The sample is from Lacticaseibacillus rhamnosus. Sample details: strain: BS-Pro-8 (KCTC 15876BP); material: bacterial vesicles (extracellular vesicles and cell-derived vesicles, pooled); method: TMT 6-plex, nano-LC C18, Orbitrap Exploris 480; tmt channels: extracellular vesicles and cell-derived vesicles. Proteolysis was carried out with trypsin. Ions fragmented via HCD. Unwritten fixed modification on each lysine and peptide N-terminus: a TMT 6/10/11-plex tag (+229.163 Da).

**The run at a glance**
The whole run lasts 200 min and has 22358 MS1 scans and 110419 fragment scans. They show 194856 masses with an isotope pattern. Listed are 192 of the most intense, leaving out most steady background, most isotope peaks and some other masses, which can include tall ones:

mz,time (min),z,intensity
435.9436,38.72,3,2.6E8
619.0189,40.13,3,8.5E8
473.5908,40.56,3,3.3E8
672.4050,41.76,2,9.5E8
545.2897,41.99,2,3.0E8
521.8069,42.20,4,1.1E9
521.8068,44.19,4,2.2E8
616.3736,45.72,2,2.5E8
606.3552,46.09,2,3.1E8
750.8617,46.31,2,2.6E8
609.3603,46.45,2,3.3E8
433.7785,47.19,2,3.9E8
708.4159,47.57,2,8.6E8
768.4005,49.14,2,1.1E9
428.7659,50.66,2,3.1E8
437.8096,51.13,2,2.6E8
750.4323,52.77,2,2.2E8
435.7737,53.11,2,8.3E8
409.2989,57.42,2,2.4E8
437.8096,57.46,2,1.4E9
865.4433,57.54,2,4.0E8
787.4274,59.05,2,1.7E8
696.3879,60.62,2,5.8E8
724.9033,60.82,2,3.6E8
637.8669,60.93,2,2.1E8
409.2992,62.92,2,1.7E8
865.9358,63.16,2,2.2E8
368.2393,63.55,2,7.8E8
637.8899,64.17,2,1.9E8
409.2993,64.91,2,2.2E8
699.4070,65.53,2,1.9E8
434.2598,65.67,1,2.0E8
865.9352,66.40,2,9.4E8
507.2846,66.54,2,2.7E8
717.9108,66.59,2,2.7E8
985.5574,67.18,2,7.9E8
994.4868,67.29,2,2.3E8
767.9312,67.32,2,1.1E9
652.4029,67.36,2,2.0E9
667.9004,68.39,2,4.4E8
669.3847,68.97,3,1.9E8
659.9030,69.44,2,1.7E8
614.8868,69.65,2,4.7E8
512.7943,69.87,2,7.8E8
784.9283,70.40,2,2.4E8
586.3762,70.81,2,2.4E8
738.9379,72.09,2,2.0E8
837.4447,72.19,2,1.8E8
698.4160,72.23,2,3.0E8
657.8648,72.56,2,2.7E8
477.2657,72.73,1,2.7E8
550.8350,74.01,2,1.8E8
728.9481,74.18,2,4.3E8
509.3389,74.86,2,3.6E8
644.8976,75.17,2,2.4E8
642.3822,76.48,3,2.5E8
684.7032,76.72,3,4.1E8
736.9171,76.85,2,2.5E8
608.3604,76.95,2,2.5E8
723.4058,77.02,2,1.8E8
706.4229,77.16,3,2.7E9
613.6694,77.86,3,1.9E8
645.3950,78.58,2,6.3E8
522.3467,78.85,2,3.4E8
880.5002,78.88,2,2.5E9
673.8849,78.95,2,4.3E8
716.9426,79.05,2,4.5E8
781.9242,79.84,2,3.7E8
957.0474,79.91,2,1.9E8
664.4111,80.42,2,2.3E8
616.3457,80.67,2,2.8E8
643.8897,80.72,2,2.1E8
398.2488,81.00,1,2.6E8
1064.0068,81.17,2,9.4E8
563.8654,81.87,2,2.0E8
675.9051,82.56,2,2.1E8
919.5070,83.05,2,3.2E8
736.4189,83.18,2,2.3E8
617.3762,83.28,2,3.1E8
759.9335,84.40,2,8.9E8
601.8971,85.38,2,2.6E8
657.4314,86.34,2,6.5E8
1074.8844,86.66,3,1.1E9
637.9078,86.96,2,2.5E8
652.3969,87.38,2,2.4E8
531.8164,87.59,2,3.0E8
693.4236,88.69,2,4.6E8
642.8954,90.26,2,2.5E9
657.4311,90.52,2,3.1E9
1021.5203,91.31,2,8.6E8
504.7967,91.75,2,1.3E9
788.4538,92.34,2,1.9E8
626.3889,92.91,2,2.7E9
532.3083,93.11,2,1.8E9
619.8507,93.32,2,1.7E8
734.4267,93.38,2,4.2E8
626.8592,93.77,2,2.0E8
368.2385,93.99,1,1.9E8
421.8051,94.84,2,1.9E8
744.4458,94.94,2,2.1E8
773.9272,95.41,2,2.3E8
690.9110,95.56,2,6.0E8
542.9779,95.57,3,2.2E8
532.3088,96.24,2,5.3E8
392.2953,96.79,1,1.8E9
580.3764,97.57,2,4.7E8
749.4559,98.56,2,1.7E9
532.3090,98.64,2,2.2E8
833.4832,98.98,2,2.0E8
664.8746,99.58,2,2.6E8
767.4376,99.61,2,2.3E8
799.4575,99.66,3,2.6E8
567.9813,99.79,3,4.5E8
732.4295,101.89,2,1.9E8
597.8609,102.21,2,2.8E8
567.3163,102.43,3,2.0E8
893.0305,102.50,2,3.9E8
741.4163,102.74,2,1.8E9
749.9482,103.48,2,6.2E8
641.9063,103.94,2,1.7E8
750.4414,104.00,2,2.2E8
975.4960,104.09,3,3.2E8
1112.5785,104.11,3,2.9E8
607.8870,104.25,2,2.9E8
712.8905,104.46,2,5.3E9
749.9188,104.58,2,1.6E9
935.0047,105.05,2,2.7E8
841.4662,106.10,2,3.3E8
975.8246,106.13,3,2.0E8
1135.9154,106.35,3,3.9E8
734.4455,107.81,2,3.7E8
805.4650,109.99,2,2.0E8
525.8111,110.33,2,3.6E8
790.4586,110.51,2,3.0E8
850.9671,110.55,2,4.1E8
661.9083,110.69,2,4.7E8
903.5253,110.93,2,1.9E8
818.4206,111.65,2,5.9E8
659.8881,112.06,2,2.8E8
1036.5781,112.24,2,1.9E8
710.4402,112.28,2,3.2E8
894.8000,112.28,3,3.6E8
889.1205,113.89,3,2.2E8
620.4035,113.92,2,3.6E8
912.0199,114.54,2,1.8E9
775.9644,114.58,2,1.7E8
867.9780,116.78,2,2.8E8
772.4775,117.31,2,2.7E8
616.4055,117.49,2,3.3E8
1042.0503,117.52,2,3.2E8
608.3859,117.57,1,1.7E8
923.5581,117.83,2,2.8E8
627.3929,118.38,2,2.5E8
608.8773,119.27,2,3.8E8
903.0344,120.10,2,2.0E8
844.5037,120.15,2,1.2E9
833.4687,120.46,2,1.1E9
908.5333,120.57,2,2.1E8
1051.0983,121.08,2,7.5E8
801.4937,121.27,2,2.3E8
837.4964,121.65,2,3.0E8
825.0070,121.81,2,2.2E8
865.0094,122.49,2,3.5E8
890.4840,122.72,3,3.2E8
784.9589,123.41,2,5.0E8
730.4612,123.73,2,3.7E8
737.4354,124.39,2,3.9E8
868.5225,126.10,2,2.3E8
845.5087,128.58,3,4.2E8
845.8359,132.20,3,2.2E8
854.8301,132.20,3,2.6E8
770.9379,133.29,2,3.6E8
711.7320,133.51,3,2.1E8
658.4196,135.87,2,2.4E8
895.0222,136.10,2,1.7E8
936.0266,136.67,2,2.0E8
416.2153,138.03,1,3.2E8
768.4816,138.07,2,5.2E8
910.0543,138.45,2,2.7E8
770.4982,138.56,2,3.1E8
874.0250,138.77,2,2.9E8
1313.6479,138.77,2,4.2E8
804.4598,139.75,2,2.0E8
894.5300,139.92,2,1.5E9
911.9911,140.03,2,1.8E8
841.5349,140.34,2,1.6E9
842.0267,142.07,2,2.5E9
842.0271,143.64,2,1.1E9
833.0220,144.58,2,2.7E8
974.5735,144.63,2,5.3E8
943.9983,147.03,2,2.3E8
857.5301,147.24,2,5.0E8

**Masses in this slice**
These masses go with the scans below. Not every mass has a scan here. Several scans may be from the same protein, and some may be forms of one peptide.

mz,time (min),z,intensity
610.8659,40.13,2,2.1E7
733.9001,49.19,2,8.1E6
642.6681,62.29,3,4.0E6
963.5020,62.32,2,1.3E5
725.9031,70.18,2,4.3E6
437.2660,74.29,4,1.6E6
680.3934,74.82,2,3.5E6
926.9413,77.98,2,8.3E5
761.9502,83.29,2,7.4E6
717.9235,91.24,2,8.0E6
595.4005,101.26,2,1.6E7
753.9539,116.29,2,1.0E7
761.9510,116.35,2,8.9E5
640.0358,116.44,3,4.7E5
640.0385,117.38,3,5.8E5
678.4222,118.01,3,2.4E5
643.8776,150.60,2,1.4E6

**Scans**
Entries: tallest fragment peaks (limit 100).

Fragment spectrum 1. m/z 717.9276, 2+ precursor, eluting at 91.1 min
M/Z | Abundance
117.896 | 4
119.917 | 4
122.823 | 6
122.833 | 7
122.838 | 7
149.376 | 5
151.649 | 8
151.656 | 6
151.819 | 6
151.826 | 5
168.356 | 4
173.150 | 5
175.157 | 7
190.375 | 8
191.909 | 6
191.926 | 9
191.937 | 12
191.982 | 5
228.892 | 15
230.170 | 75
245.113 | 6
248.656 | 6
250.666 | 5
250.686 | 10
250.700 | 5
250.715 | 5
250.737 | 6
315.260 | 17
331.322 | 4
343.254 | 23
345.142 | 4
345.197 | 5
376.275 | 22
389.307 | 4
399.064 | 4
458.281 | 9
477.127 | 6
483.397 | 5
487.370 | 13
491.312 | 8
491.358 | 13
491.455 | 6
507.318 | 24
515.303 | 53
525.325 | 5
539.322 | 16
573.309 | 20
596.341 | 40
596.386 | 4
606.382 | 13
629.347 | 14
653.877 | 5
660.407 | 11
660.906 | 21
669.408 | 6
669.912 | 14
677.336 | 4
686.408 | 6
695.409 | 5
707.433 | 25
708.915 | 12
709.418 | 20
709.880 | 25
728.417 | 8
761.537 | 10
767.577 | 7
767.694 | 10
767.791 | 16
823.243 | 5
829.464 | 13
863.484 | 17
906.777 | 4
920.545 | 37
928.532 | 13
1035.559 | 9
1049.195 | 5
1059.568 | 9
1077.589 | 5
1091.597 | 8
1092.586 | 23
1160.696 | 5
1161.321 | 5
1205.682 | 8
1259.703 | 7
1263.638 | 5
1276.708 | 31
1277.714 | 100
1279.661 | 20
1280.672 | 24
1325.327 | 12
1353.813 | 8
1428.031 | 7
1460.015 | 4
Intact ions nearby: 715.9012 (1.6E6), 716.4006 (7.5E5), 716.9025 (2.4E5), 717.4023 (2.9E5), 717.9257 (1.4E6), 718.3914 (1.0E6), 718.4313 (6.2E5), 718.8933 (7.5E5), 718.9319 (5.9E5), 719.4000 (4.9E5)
Assigned peaks:
376.275  y1
507.318  y2
606.382  y3
707.433  y4
920.545  y6
1035.559  y7
1092.586  y8
343.254  b1
515.303  b3
629.347  b4
728.417  b5
829.464  b6
928.532  b7
1059.568  b8
315.260  a1
708.915  parent-H2O^2
709.418  parent-NH3^2
230.170  intact tag
Best candidate: IGDNVTVMK (99%)
From: Large ribosomal subunit assembly factor BipA (typA, A0A2A5L9G5)

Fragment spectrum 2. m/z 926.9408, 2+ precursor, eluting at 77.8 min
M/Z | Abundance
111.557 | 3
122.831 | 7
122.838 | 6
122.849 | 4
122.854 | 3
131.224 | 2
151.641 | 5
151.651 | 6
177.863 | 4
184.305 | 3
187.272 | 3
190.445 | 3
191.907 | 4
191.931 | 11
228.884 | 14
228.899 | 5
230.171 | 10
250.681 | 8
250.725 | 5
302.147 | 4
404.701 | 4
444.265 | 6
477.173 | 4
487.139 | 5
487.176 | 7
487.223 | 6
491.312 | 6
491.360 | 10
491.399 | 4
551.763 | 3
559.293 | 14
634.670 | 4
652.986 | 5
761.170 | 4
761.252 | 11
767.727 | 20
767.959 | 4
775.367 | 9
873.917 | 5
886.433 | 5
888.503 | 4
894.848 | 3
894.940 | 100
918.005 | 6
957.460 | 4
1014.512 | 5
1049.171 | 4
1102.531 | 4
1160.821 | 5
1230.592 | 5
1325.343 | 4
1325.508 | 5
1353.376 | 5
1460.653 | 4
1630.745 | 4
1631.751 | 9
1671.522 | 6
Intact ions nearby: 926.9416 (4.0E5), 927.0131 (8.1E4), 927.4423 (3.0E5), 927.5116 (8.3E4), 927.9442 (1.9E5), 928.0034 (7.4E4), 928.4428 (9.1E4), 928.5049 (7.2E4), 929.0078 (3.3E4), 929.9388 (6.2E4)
Assigned peaks:
444.265  b2
559.293  b3
775.367  b5
1102.531  b9
302.147  y3-NH3
1014.512  y10-CH4SO
1230.592  y12-CH4SO
894.940  parent-CH4SO^2
230.171  intact tag
Best candidate: VDDTDQAGAWM[Oxidation]VSGR (55%)
From: Large ribosomal subunit assembly factor BipA (typA, A0A2A5L9G5), if the peptide is right

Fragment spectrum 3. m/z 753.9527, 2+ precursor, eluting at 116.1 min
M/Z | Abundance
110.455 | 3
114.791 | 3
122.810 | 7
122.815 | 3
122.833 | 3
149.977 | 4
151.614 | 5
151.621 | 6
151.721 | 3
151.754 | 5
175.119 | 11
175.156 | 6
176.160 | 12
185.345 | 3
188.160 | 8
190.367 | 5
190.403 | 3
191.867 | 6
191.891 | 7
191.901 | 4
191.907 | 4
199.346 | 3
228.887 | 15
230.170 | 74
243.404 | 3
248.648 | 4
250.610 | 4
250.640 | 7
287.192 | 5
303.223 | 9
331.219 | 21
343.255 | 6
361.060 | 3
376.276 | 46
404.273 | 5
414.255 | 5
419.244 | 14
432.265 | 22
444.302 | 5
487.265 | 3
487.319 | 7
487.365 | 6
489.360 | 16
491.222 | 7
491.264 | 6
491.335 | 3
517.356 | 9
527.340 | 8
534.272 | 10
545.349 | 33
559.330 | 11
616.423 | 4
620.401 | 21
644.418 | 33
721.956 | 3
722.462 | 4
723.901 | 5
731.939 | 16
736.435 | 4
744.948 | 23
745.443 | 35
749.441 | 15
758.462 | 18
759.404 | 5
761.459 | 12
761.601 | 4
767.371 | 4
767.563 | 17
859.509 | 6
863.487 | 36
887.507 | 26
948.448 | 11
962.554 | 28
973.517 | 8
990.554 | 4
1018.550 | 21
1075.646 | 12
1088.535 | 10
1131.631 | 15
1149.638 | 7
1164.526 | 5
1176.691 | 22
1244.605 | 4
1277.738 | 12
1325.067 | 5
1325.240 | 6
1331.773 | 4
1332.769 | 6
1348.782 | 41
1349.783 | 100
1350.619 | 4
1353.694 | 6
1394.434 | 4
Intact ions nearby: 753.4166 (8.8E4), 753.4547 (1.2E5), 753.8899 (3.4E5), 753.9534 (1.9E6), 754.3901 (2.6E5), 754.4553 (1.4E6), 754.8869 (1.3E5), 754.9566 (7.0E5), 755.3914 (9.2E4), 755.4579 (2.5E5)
Assigned peaks:
376.276  y1
489.360  y2
620.401  y3
749.441  y4
863.487  y5
962.554  y6
1075.646  y7
1176.691  y8
331.219  b1
432.265  b2
545.349  b3
644.418  b4
758.462  b5
887.507  b6
1018.550  b7
1131.631  b8
414.255  b2-H2O
527.340  b3-H2O
303.223  a1
404.273  a2
517.356  a3
616.423  a4
859.509  a6
990.554  a7
744.948  parent-H2O^2
745.443  parent-NH3^2
230.170  intact tag
Best candidate: TTLVNEMLK (99%)
From: Large ribosomal subunit assembly factor BipA (typA, A0A2A5L9G5)

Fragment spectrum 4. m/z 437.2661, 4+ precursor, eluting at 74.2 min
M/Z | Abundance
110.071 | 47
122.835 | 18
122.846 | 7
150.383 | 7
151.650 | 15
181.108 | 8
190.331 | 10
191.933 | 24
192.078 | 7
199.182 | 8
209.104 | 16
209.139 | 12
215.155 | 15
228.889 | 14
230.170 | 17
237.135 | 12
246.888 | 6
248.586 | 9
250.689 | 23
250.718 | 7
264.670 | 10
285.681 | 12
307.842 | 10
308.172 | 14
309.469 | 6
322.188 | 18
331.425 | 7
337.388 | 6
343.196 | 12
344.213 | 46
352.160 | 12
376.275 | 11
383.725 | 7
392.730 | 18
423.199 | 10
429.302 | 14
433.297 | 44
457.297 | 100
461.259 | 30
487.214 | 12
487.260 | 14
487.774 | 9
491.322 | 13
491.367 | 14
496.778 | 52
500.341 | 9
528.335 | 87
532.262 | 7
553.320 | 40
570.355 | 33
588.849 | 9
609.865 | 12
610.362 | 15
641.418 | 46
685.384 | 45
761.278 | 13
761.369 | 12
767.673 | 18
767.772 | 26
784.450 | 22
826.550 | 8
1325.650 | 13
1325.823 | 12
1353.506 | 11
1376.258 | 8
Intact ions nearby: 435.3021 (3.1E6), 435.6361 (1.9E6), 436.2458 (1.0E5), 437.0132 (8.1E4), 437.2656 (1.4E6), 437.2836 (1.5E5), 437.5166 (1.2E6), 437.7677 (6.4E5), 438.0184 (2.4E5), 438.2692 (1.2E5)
Assigned peaks:
376.275  y1
433.297  y2
570.355  y3
285.681  y3^2
685.384  y4
343.196  y4^2
784.450  y5
392.730  y5^2
461.259  y6^2
307.842  y6^3
496.778  y7^2
553.320  y8^2
609.865  y9^2
344.213  b1
457.297  b2
528.335  b3
641.418  b4
588.849  b9^2
383.725  y5-H2O^2
487.774  y7-H2O^2
429.302  a2
500.341  a3
181.108  internal-AH-CO
209.104  internal-AH
209.139  internal-HV-CO
237.135  internal-HV
308.172  internal-AHV
322.188  internal-IAH
352.160  internal-HVD
423.199  internal-AHVD
110.071  H immonium
230.170  intact tag
610.362  y9^2 isotope
Best candidate: NIAIIAHVDHGK (99%)
From: Large ribosomal subunit assembly factor BipA (typA, A0A2A5L9G5)

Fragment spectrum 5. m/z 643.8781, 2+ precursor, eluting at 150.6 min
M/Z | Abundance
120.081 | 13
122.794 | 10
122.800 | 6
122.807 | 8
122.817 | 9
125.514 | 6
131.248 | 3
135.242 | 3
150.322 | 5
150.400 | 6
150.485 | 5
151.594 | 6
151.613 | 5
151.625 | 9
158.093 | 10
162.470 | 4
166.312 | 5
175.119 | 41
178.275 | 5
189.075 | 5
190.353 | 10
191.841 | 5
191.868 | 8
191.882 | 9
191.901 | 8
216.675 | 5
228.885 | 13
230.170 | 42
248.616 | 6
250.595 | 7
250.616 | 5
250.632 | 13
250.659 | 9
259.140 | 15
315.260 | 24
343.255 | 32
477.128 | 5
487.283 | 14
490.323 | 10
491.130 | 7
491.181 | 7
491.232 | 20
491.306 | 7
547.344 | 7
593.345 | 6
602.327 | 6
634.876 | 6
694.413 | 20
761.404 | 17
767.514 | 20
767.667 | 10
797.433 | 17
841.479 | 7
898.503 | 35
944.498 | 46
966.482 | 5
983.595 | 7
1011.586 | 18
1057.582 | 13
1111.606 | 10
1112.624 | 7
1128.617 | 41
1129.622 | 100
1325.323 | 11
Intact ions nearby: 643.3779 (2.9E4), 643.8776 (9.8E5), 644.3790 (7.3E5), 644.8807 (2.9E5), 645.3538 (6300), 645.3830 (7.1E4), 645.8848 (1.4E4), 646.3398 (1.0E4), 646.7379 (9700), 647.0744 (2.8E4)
Assigned peaks:
175.119  y1
593.345  y5
797.433  y7
944.498  y8
343.255  b1
490.323  b2
547.344  b3
694.413  b4
841.479  b5
898.503  b6
1011.586  b7
1112.624  b8
158.093  y1-NH3
259.140  y2-NH3
315.260  a1
983.595  a7
634.876  parent-H2O^2
120.081  F immonium
230.170  intact tag
Best candidate: LFGFFGLTR (99%)
From: Large ribosomal subunit assembly factor BipA (typA, A0A2A5L9G5)

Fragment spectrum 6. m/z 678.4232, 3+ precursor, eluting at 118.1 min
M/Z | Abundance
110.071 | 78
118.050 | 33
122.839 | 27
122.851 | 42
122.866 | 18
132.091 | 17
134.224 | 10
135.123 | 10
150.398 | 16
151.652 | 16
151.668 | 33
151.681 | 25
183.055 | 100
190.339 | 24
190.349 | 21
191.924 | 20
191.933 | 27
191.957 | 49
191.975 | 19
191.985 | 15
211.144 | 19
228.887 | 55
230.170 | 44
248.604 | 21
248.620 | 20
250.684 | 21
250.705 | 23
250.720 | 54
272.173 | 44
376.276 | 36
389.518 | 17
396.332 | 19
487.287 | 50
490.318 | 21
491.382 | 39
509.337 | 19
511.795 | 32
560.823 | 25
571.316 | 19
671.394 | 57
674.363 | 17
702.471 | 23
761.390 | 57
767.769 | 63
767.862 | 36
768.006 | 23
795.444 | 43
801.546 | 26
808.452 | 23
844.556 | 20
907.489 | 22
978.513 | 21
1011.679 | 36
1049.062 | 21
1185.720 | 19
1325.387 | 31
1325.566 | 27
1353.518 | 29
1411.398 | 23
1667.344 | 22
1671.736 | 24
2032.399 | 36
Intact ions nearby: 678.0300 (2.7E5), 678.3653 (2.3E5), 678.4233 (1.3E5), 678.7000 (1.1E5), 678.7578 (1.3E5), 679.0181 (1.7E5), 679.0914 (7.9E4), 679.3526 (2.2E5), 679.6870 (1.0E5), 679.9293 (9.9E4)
Assigned peaks:
376.276  y1
490.318  y2
702.471  y4
801.546  y5
1011.679  y7
671.394  b4
808.452  b5
511.795  b7^2
110.071  H immonium
230.170  intact tag
Best candidate: ALEQHLTPIVVINK (99%)
From: Large ribosomal subunit assembly factor BipA (typA, A0A2A5L9G5)

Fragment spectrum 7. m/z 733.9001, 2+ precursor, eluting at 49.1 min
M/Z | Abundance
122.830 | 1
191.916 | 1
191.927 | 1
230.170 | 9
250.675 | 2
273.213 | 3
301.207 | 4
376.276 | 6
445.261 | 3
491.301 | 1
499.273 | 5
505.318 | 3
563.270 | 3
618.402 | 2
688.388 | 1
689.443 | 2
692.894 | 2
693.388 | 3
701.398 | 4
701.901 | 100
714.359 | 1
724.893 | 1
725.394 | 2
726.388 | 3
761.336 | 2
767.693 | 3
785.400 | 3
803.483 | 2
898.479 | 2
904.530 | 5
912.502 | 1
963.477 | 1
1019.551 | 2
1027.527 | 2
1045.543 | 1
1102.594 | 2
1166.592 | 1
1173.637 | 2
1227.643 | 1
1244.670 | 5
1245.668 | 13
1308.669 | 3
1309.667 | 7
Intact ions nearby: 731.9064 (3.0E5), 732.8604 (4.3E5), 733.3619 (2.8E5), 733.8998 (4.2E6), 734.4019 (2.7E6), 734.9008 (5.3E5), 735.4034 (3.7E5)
Assigned peaks:
376.276  y1
505.318  y2
618.402  y3
689.443  y4
803.483  y5
904.530  y6
1019.551  y7
1166.592  y8
301.207  b1
563.270  b3
1102.594  y8-CH4SO
499.273  b3-CH4SO
714.359  b5-CH4SO
761.336  b5-NH3
785.400  b6-CH4SO
898.479  b7-CH4SO
1027.527  b8-CH4SO
273.213  a1
701.901  parent-CH4SO^2
724.893  parent-H2O^2
230.170  intact tag
725.394  parent-H2O^2 isotope
Best candidate: AM[Oxidation]DTNAIEK (99%)
From: Large ribosomal subunit assembly factor BipA (typA, A0A2A5L9G5)

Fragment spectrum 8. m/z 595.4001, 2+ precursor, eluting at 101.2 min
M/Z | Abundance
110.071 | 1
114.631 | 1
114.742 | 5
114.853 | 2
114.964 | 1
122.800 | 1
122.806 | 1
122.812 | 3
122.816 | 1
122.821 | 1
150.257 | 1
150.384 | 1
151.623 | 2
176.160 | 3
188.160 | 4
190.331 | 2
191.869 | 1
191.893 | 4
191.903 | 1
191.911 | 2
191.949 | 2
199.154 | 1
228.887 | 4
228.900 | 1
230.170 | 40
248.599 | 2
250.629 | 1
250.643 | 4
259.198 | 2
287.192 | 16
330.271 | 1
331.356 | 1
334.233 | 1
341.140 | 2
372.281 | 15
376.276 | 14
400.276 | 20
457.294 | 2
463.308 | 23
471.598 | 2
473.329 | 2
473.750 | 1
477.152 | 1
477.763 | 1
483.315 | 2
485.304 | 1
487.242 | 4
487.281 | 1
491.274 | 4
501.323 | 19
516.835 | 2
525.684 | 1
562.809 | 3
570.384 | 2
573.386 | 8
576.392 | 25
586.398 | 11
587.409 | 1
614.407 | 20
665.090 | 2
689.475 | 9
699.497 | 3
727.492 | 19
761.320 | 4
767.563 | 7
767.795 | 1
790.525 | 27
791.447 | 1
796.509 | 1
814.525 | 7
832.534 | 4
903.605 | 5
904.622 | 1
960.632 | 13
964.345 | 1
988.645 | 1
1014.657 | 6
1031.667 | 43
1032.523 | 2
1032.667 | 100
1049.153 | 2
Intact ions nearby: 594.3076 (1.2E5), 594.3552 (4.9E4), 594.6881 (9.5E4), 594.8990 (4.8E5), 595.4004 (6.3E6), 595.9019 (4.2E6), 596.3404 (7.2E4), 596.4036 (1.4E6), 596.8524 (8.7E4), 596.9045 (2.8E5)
Assigned peaks:
376.276  y1
463.308  y2
576.392  y3
689.475  y4
790.525  y5
903.605  y6
287.192  b1
400.276  b2
501.323  b3
614.407  b4
727.492  b5
814.525  b6
483.315  b3-H2O
796.509  b6-H2O
259.198  a1
372.281  a2
473.329  a3
699.497  a5
586.398  parent-H2O^2
230.170  intact tag
Best candidate: GITILSK (99%)
From: Large ribosomal subunit assembly factor BipA (typA, A0A2A5L9G5)

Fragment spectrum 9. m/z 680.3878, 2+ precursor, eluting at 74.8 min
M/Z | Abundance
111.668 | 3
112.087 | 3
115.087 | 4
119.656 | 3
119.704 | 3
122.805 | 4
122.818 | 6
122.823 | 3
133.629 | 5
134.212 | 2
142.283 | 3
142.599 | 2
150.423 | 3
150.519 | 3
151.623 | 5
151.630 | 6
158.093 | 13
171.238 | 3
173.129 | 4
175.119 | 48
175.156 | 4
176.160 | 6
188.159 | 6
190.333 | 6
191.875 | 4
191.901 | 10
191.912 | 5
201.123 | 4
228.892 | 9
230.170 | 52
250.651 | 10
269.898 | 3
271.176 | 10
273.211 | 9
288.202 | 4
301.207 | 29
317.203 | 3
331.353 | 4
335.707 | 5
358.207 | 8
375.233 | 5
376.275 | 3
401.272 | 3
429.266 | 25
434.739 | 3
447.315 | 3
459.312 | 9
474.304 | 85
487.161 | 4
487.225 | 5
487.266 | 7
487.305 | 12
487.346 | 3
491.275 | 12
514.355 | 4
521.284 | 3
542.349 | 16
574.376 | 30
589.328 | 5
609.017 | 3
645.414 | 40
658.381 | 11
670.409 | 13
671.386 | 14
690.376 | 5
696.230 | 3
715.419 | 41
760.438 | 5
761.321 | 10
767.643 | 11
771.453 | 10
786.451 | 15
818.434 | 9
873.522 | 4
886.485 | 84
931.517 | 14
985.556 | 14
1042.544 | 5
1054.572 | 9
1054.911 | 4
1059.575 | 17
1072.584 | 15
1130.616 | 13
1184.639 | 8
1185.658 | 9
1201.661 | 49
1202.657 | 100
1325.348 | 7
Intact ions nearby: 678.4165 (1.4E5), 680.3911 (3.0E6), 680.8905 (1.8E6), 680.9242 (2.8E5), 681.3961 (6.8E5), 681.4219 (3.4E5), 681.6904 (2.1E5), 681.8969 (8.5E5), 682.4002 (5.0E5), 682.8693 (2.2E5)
Assigned peaks:
175.119  y1
288.202  y2
375.233  y3
474.304  y4
589.328  y5
690.376  y6
818.434  y7
931.517  y8
1059.575  y9
301.207  b1
429.266  b2
542.349  b3
670.409  b4
771.453  b5
886.485  b6
985.556  b7
1072.584  b8
1185.658  b9
158.093  y1-NH3
271.176  y2-NH3
358.207  y3-NH3
1042.544  y9-NH3
521.284  y9-H2O^2
1054.572  b8-H2O
273.211  a1
401.272  a2
514.355  a3
671.386  parent-H2O^2
173.129  internal-SL-CO
201.123  internal-SL
112.087  R-NH3 immonium
230.170  intact tag
Best candidate: AQLQTDVSLR (90%)
From: Large ribosomal subunit assembly factor BipA (typA, A0A2A5L9G5)

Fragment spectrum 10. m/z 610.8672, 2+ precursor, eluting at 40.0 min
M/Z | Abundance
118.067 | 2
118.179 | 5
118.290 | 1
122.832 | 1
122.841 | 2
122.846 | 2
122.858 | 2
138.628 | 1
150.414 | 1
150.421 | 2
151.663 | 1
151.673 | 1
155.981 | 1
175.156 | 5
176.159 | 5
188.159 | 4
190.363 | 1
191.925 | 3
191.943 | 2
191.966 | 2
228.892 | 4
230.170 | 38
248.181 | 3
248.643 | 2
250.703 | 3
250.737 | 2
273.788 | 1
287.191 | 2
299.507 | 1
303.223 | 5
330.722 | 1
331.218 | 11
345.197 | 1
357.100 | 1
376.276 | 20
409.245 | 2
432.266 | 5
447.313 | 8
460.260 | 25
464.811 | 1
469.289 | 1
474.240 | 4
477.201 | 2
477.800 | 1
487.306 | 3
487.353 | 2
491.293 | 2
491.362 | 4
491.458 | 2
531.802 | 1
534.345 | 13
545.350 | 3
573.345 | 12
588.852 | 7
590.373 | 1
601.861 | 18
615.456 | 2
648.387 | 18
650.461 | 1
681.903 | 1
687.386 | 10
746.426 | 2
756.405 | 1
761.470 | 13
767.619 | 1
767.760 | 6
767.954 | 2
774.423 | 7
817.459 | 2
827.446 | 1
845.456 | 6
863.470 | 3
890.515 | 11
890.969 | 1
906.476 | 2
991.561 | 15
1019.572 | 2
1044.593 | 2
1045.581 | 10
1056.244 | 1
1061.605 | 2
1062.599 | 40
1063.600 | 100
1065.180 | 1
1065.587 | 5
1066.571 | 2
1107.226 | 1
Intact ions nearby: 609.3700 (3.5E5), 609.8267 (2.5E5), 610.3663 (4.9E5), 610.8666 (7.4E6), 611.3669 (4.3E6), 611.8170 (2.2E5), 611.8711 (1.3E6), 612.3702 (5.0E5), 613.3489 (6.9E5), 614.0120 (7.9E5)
Assigned peaks:
376.276  y1
447.313  y2
534.345  y3
648.387  y4
761.470  y5
890.515  y6
331.218  b1
460.260  b2
573.345  b3
687.386  b4
774.423  b5
845.456  b6
756.405  b5-H2O
827.446  b6-H2O
303.223  a1
432.266  a2
545.350  a3
746.426  a5
817.459  a6
601.861  parent-H2O^2
230.170  intact tag
Best candidate: TEINSAK (99%)
From: Large ribosomal subunit assembly factor BipA (typA, A0A2A5L9G5)

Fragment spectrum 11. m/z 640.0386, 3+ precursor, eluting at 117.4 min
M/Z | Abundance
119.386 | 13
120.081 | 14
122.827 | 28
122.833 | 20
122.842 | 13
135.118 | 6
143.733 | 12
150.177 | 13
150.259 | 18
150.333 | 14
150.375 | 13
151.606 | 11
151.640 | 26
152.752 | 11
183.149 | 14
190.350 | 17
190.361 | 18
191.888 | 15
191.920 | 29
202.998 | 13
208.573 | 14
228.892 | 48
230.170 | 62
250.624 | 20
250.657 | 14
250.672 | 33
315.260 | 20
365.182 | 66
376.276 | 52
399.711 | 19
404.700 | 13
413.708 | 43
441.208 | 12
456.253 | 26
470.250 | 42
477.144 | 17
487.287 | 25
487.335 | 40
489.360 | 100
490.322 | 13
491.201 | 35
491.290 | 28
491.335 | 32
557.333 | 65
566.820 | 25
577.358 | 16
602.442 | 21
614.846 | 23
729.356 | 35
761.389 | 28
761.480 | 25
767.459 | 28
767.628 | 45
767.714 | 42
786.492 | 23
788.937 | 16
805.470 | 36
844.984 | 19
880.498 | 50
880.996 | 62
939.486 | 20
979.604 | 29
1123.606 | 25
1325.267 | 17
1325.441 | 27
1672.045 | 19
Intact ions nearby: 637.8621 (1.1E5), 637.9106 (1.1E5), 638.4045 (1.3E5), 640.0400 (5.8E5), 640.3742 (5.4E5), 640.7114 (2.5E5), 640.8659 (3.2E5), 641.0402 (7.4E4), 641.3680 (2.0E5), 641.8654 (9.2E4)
Assigned peaks:
376.276  y1
489.360  y2
602.442  y3
979.604  y6
729.356  b4
365.182  b4^2
413.708  b5^2
939.486  b6
470.250  b6^2
404.700  b5-H2O^2
120.081  F immonium
230.170  intact tag
Best candidate: HTM[Oxidation]NPLFETIIK (98%)
From: Large ribosomal subunit assembly factor BipA (typA, A0A2A5L9G5)

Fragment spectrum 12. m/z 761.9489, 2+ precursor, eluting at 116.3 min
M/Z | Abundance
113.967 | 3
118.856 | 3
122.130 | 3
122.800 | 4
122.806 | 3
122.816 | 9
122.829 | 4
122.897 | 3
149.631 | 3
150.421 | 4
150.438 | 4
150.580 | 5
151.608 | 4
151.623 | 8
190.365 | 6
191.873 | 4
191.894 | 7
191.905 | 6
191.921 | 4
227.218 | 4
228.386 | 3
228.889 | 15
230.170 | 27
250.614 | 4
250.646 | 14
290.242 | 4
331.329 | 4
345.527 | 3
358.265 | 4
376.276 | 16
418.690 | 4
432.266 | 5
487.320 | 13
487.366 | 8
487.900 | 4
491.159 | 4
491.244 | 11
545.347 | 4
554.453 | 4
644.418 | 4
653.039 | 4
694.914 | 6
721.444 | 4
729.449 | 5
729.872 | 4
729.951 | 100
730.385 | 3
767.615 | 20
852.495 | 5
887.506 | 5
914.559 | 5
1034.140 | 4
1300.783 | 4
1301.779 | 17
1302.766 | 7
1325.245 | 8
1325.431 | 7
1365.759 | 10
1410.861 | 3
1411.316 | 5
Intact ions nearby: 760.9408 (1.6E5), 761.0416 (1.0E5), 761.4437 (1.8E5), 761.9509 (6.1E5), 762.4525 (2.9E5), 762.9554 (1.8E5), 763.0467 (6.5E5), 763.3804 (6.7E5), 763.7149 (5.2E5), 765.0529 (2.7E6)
Against scan 3, this peptide measures about 15.99 Da heavier. Recurring here: scan 3's b2, b3, b4, b6 and y1.
Assigned peaks:
376.276  y1
432.266  b2
545.347  b3
644.418  b4
887.506  b6
358.265  y1-H2O
729.951  parent-CH4SO^2
230.170  intact tag
Best candidate: TTLVNEM[Oxidation]LK (90%)
From: Large ribosomal subunit assembly factor BipA (typA, A0A2A5L9G5)

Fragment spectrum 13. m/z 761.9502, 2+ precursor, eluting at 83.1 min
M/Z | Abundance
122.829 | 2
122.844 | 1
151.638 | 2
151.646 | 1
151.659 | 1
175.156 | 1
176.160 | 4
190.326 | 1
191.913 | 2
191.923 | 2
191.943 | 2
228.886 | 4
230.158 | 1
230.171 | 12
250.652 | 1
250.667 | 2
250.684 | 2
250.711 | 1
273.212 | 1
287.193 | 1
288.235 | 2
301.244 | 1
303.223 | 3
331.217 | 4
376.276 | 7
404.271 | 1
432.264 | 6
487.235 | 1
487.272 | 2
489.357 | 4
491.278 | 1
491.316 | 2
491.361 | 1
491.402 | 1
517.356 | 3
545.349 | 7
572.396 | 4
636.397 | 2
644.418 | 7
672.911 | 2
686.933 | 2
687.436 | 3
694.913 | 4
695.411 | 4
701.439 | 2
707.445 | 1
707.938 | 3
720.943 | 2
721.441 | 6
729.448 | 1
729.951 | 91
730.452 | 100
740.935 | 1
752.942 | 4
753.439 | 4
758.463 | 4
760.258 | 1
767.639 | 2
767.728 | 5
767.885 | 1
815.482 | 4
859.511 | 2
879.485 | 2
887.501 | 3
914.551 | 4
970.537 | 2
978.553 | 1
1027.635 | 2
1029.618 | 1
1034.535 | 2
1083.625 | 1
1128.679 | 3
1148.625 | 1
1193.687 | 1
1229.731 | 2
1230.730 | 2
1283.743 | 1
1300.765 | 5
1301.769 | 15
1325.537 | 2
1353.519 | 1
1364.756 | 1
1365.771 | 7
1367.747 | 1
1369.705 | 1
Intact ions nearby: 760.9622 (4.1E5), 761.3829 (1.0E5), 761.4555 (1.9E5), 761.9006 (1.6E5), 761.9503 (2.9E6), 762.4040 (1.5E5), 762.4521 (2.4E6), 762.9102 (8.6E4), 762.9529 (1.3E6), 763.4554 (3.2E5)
Same precursor as scan 12, but 33 min earlier. The peaks in common include that scan's b2, b3, b4, b6 and y1.
Assigned peaks:
376.276  y1
489.357  y2
636.397  y3
879.485  y5
978.553  y6
331.217  b1
432.264  b2
545.349  b3
644.418  b4
758.463  b5
887.501  b6
1034.535  b7
572.396  y3-CH4SO
701.439  y4-CH4SO
815.482  y5-CH4SO
914.551  y6-CH4SO
1027.635  y7-CH4SO
1128.679  y8-CH4SO
970.537  b7-CH4SO
1083.625  b8-CH4SO
303.223  a1
404.271  a2
517.356  a3
859.511  a6
729.951  parent-CH4SO^2
752.942  parent-H2O^2
753.439  parent-NH3^2
230.171  intact tag
730.452  parent-CH4SO^2 isotope
Best candidate: TTLVNEM[Oxidation]LK (90%)
From: Large ribosomal subunit assembly factor BipA (typA, A0A2A5L9G5)

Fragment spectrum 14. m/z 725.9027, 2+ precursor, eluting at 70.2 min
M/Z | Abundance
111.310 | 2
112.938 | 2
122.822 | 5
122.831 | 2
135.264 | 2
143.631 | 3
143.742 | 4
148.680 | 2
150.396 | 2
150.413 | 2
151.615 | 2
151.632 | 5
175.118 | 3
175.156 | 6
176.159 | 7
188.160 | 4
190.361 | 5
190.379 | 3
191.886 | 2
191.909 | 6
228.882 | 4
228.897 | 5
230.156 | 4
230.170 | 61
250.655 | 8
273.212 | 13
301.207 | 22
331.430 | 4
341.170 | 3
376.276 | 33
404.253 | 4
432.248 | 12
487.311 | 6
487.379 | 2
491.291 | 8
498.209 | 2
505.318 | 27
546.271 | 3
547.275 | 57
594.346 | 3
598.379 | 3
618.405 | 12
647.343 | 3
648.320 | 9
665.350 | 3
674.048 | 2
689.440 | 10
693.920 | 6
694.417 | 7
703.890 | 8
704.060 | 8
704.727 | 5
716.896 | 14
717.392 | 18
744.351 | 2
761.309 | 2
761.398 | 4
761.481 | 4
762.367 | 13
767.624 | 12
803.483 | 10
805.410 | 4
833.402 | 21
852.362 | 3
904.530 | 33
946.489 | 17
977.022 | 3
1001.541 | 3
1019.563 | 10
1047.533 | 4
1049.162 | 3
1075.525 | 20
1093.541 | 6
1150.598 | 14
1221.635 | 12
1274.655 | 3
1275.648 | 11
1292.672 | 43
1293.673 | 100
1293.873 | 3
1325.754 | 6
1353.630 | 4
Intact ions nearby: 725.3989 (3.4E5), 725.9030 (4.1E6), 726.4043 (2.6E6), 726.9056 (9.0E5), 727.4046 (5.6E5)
Against scan 7, the neutral mass is about 15.99 Da lighter. Recurring here: scan 7's b1, y1, y2, y3, y4, y5, y6 and y7. Moved by the same mass: that scan's b3 to 547.275, y8 to 1150.598.
Assigned peaks:
376.276  y1
505.318  y2
618.405  y3
689.440  y4
803.483  y5
904.530  y6
1019.563  y7
1150.598  y8
301.207  b1
432.248  b2
547.275  b3
648.320  b4
762.367  b5
833.402  b6
946.489  b7
1075.525  b8
487.311  y2-H2O
1001.541  y7-H2O
744.351  b5-H2O
273.212  a1
404.253  a2
805.410  a6
1047.533  a8
716.896  parent-H2O^2
717.392  parent-NH3^2
230.170  intact tag
Best candidate: AMDTNAIEK (99%)
From: Large ribosomal subunit assembly factor BipA (typA, A0A2A5L9G5)

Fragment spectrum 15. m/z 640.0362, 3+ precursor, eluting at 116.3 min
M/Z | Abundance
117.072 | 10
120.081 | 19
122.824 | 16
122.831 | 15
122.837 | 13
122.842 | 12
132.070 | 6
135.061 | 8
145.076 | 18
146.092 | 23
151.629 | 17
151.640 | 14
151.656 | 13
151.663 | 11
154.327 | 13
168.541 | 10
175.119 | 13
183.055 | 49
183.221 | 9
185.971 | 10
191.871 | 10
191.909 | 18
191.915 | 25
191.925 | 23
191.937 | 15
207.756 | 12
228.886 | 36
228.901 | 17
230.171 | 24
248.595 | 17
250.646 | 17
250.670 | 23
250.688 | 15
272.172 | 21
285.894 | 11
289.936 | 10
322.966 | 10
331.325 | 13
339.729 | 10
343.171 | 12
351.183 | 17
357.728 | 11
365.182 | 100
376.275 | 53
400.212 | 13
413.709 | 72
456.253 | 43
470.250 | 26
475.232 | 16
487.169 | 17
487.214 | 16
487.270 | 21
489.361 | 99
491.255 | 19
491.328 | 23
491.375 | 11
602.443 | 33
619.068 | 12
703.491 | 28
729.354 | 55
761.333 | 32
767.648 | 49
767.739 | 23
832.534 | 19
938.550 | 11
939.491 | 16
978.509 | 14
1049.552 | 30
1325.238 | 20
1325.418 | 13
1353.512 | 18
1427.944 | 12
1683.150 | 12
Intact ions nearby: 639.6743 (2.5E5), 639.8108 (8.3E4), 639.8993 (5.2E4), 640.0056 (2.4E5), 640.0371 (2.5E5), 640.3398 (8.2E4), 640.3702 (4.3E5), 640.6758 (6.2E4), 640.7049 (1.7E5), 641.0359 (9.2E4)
The same precursor as scan 11. Shared peaks include scan 11's b4, b4^2, b5^2, b6, b6^2, y1, y2 and y3.
Assigned peaks:
376.275  y1
489.361  y2
602.443  y3
703.491  y4
832.534  y5
729.354  b4
365.182  b4^2
413.709  b5^2
939.491  b6
470.250  b6^2
120.081  F immonium
230.171  intact tag
Best candidate: HTM[Oxidation]NPLFETIIK (99%)
From: Large ribosomal subunit assembly factor BipA (typA, A0A2A5L9G5)

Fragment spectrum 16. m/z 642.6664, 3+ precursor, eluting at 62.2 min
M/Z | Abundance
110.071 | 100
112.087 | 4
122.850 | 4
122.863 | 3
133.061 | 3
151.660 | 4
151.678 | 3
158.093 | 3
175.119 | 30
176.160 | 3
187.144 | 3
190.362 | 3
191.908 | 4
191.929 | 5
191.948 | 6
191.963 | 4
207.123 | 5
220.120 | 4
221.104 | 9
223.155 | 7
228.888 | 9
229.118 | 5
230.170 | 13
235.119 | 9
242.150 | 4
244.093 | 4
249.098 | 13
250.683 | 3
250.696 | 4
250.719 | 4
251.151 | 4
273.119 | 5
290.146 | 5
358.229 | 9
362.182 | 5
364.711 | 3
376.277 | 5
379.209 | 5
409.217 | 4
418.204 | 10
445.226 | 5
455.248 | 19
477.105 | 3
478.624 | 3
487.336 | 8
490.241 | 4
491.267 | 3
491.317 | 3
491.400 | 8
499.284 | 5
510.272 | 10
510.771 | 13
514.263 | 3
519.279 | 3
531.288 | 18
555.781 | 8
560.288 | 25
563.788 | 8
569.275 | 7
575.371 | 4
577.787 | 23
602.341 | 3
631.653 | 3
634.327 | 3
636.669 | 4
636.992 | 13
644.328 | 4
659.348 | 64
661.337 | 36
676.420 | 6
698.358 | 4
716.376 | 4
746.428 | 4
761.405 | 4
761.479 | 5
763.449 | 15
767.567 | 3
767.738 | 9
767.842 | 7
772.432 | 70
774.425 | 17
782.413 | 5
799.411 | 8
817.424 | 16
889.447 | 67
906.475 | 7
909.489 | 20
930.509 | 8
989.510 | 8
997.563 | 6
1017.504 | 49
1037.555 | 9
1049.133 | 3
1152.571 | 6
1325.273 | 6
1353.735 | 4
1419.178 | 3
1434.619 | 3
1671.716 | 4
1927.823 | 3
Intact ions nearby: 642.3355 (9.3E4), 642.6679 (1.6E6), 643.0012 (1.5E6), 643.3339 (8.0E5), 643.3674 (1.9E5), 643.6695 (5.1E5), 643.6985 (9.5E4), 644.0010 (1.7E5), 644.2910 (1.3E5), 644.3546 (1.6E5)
Assigned peaks:
175.119  y1
290.146  y2
418.204  y3
531.288  y4
659.348  y5
772.432  y6
909.489  y7
455.248  y7^2
1037.555  y8
519.279  y8^2
1152.571  y9
358.229  b1
560.288  b3
661.337  b4
774.425  b5
889.447  b6
1017.504  b7
577.787  b8^2
634.327  b9^2
698.358  b10^2
158.093  y1-NH3
273.119  y2-NH3
514.263  y4-NH3
510.272  y8-H2O^2
569.275  b8-NH3^2
746.428  a5
989.510  a7
636.669  parent-H2O^3
636.992  parent-NH3^3
223.155  internal-HI-CO
229.118  internal-LD
242.150  internal-IQ
244.093  internal-DQ
251.151  internal-HI
379.209  internal-QHI
110.071  H immonium
112.087  R-NH3 immonium
230.170  intact tag
510.771  y8-H2O^2 isotope
Best candidate: QSDTLDQHIQLQDR (99%)
From: Large ribosomal subunit assembly factor BipA (typA, A0A2A5L9G5)

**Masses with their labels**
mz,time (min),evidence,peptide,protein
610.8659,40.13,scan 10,TEINSAK,typA
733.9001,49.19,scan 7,AM[Oxidation]DTNAIEK,typA
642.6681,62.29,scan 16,QSDTLDQHIQLQDR,typA
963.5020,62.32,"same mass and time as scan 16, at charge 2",QSDTLDQHIQLQDR,typA
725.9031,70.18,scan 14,AMDTNAIEK,typA
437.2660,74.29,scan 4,NIAIIAHVDHGK,typA
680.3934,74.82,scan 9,AQLQTDVSLR,typA
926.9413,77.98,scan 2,VDDTDQAGAWM[Oxidation]VSGR (uncertain),"typA, if the peptide is right"
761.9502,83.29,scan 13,TTLVNEM[Oxidation]LK,typA
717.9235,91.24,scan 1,IGDNVTVMK,typA
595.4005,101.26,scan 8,GITILSK,typA
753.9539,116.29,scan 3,TTLVNEMLK,typA
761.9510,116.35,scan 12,TTLVNEM[Oxidation]LK,typA
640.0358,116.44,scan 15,HTM[Oxidation]NPLFETIIK,typA
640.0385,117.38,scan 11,HTM[Oxidation]NPLFETIIK,typA
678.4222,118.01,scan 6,ALEQHLTPIVVINK,typA
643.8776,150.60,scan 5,LFGFFGLTR,typA

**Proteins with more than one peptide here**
- Scans 1, 3, 4, 5, 6, 7, 8, 9, 10, 11, 12, 13, 14, 15 and 16: 11 peptides of Large ribosomal subunit assembly factor BipA (typA, A0A2A5L9G5). These scans cover residues 9-52, 55-61, 118-131, 185-196, 237-245, 258-273 and 341-350 of its 614 residues. Scan 2 may belong here too.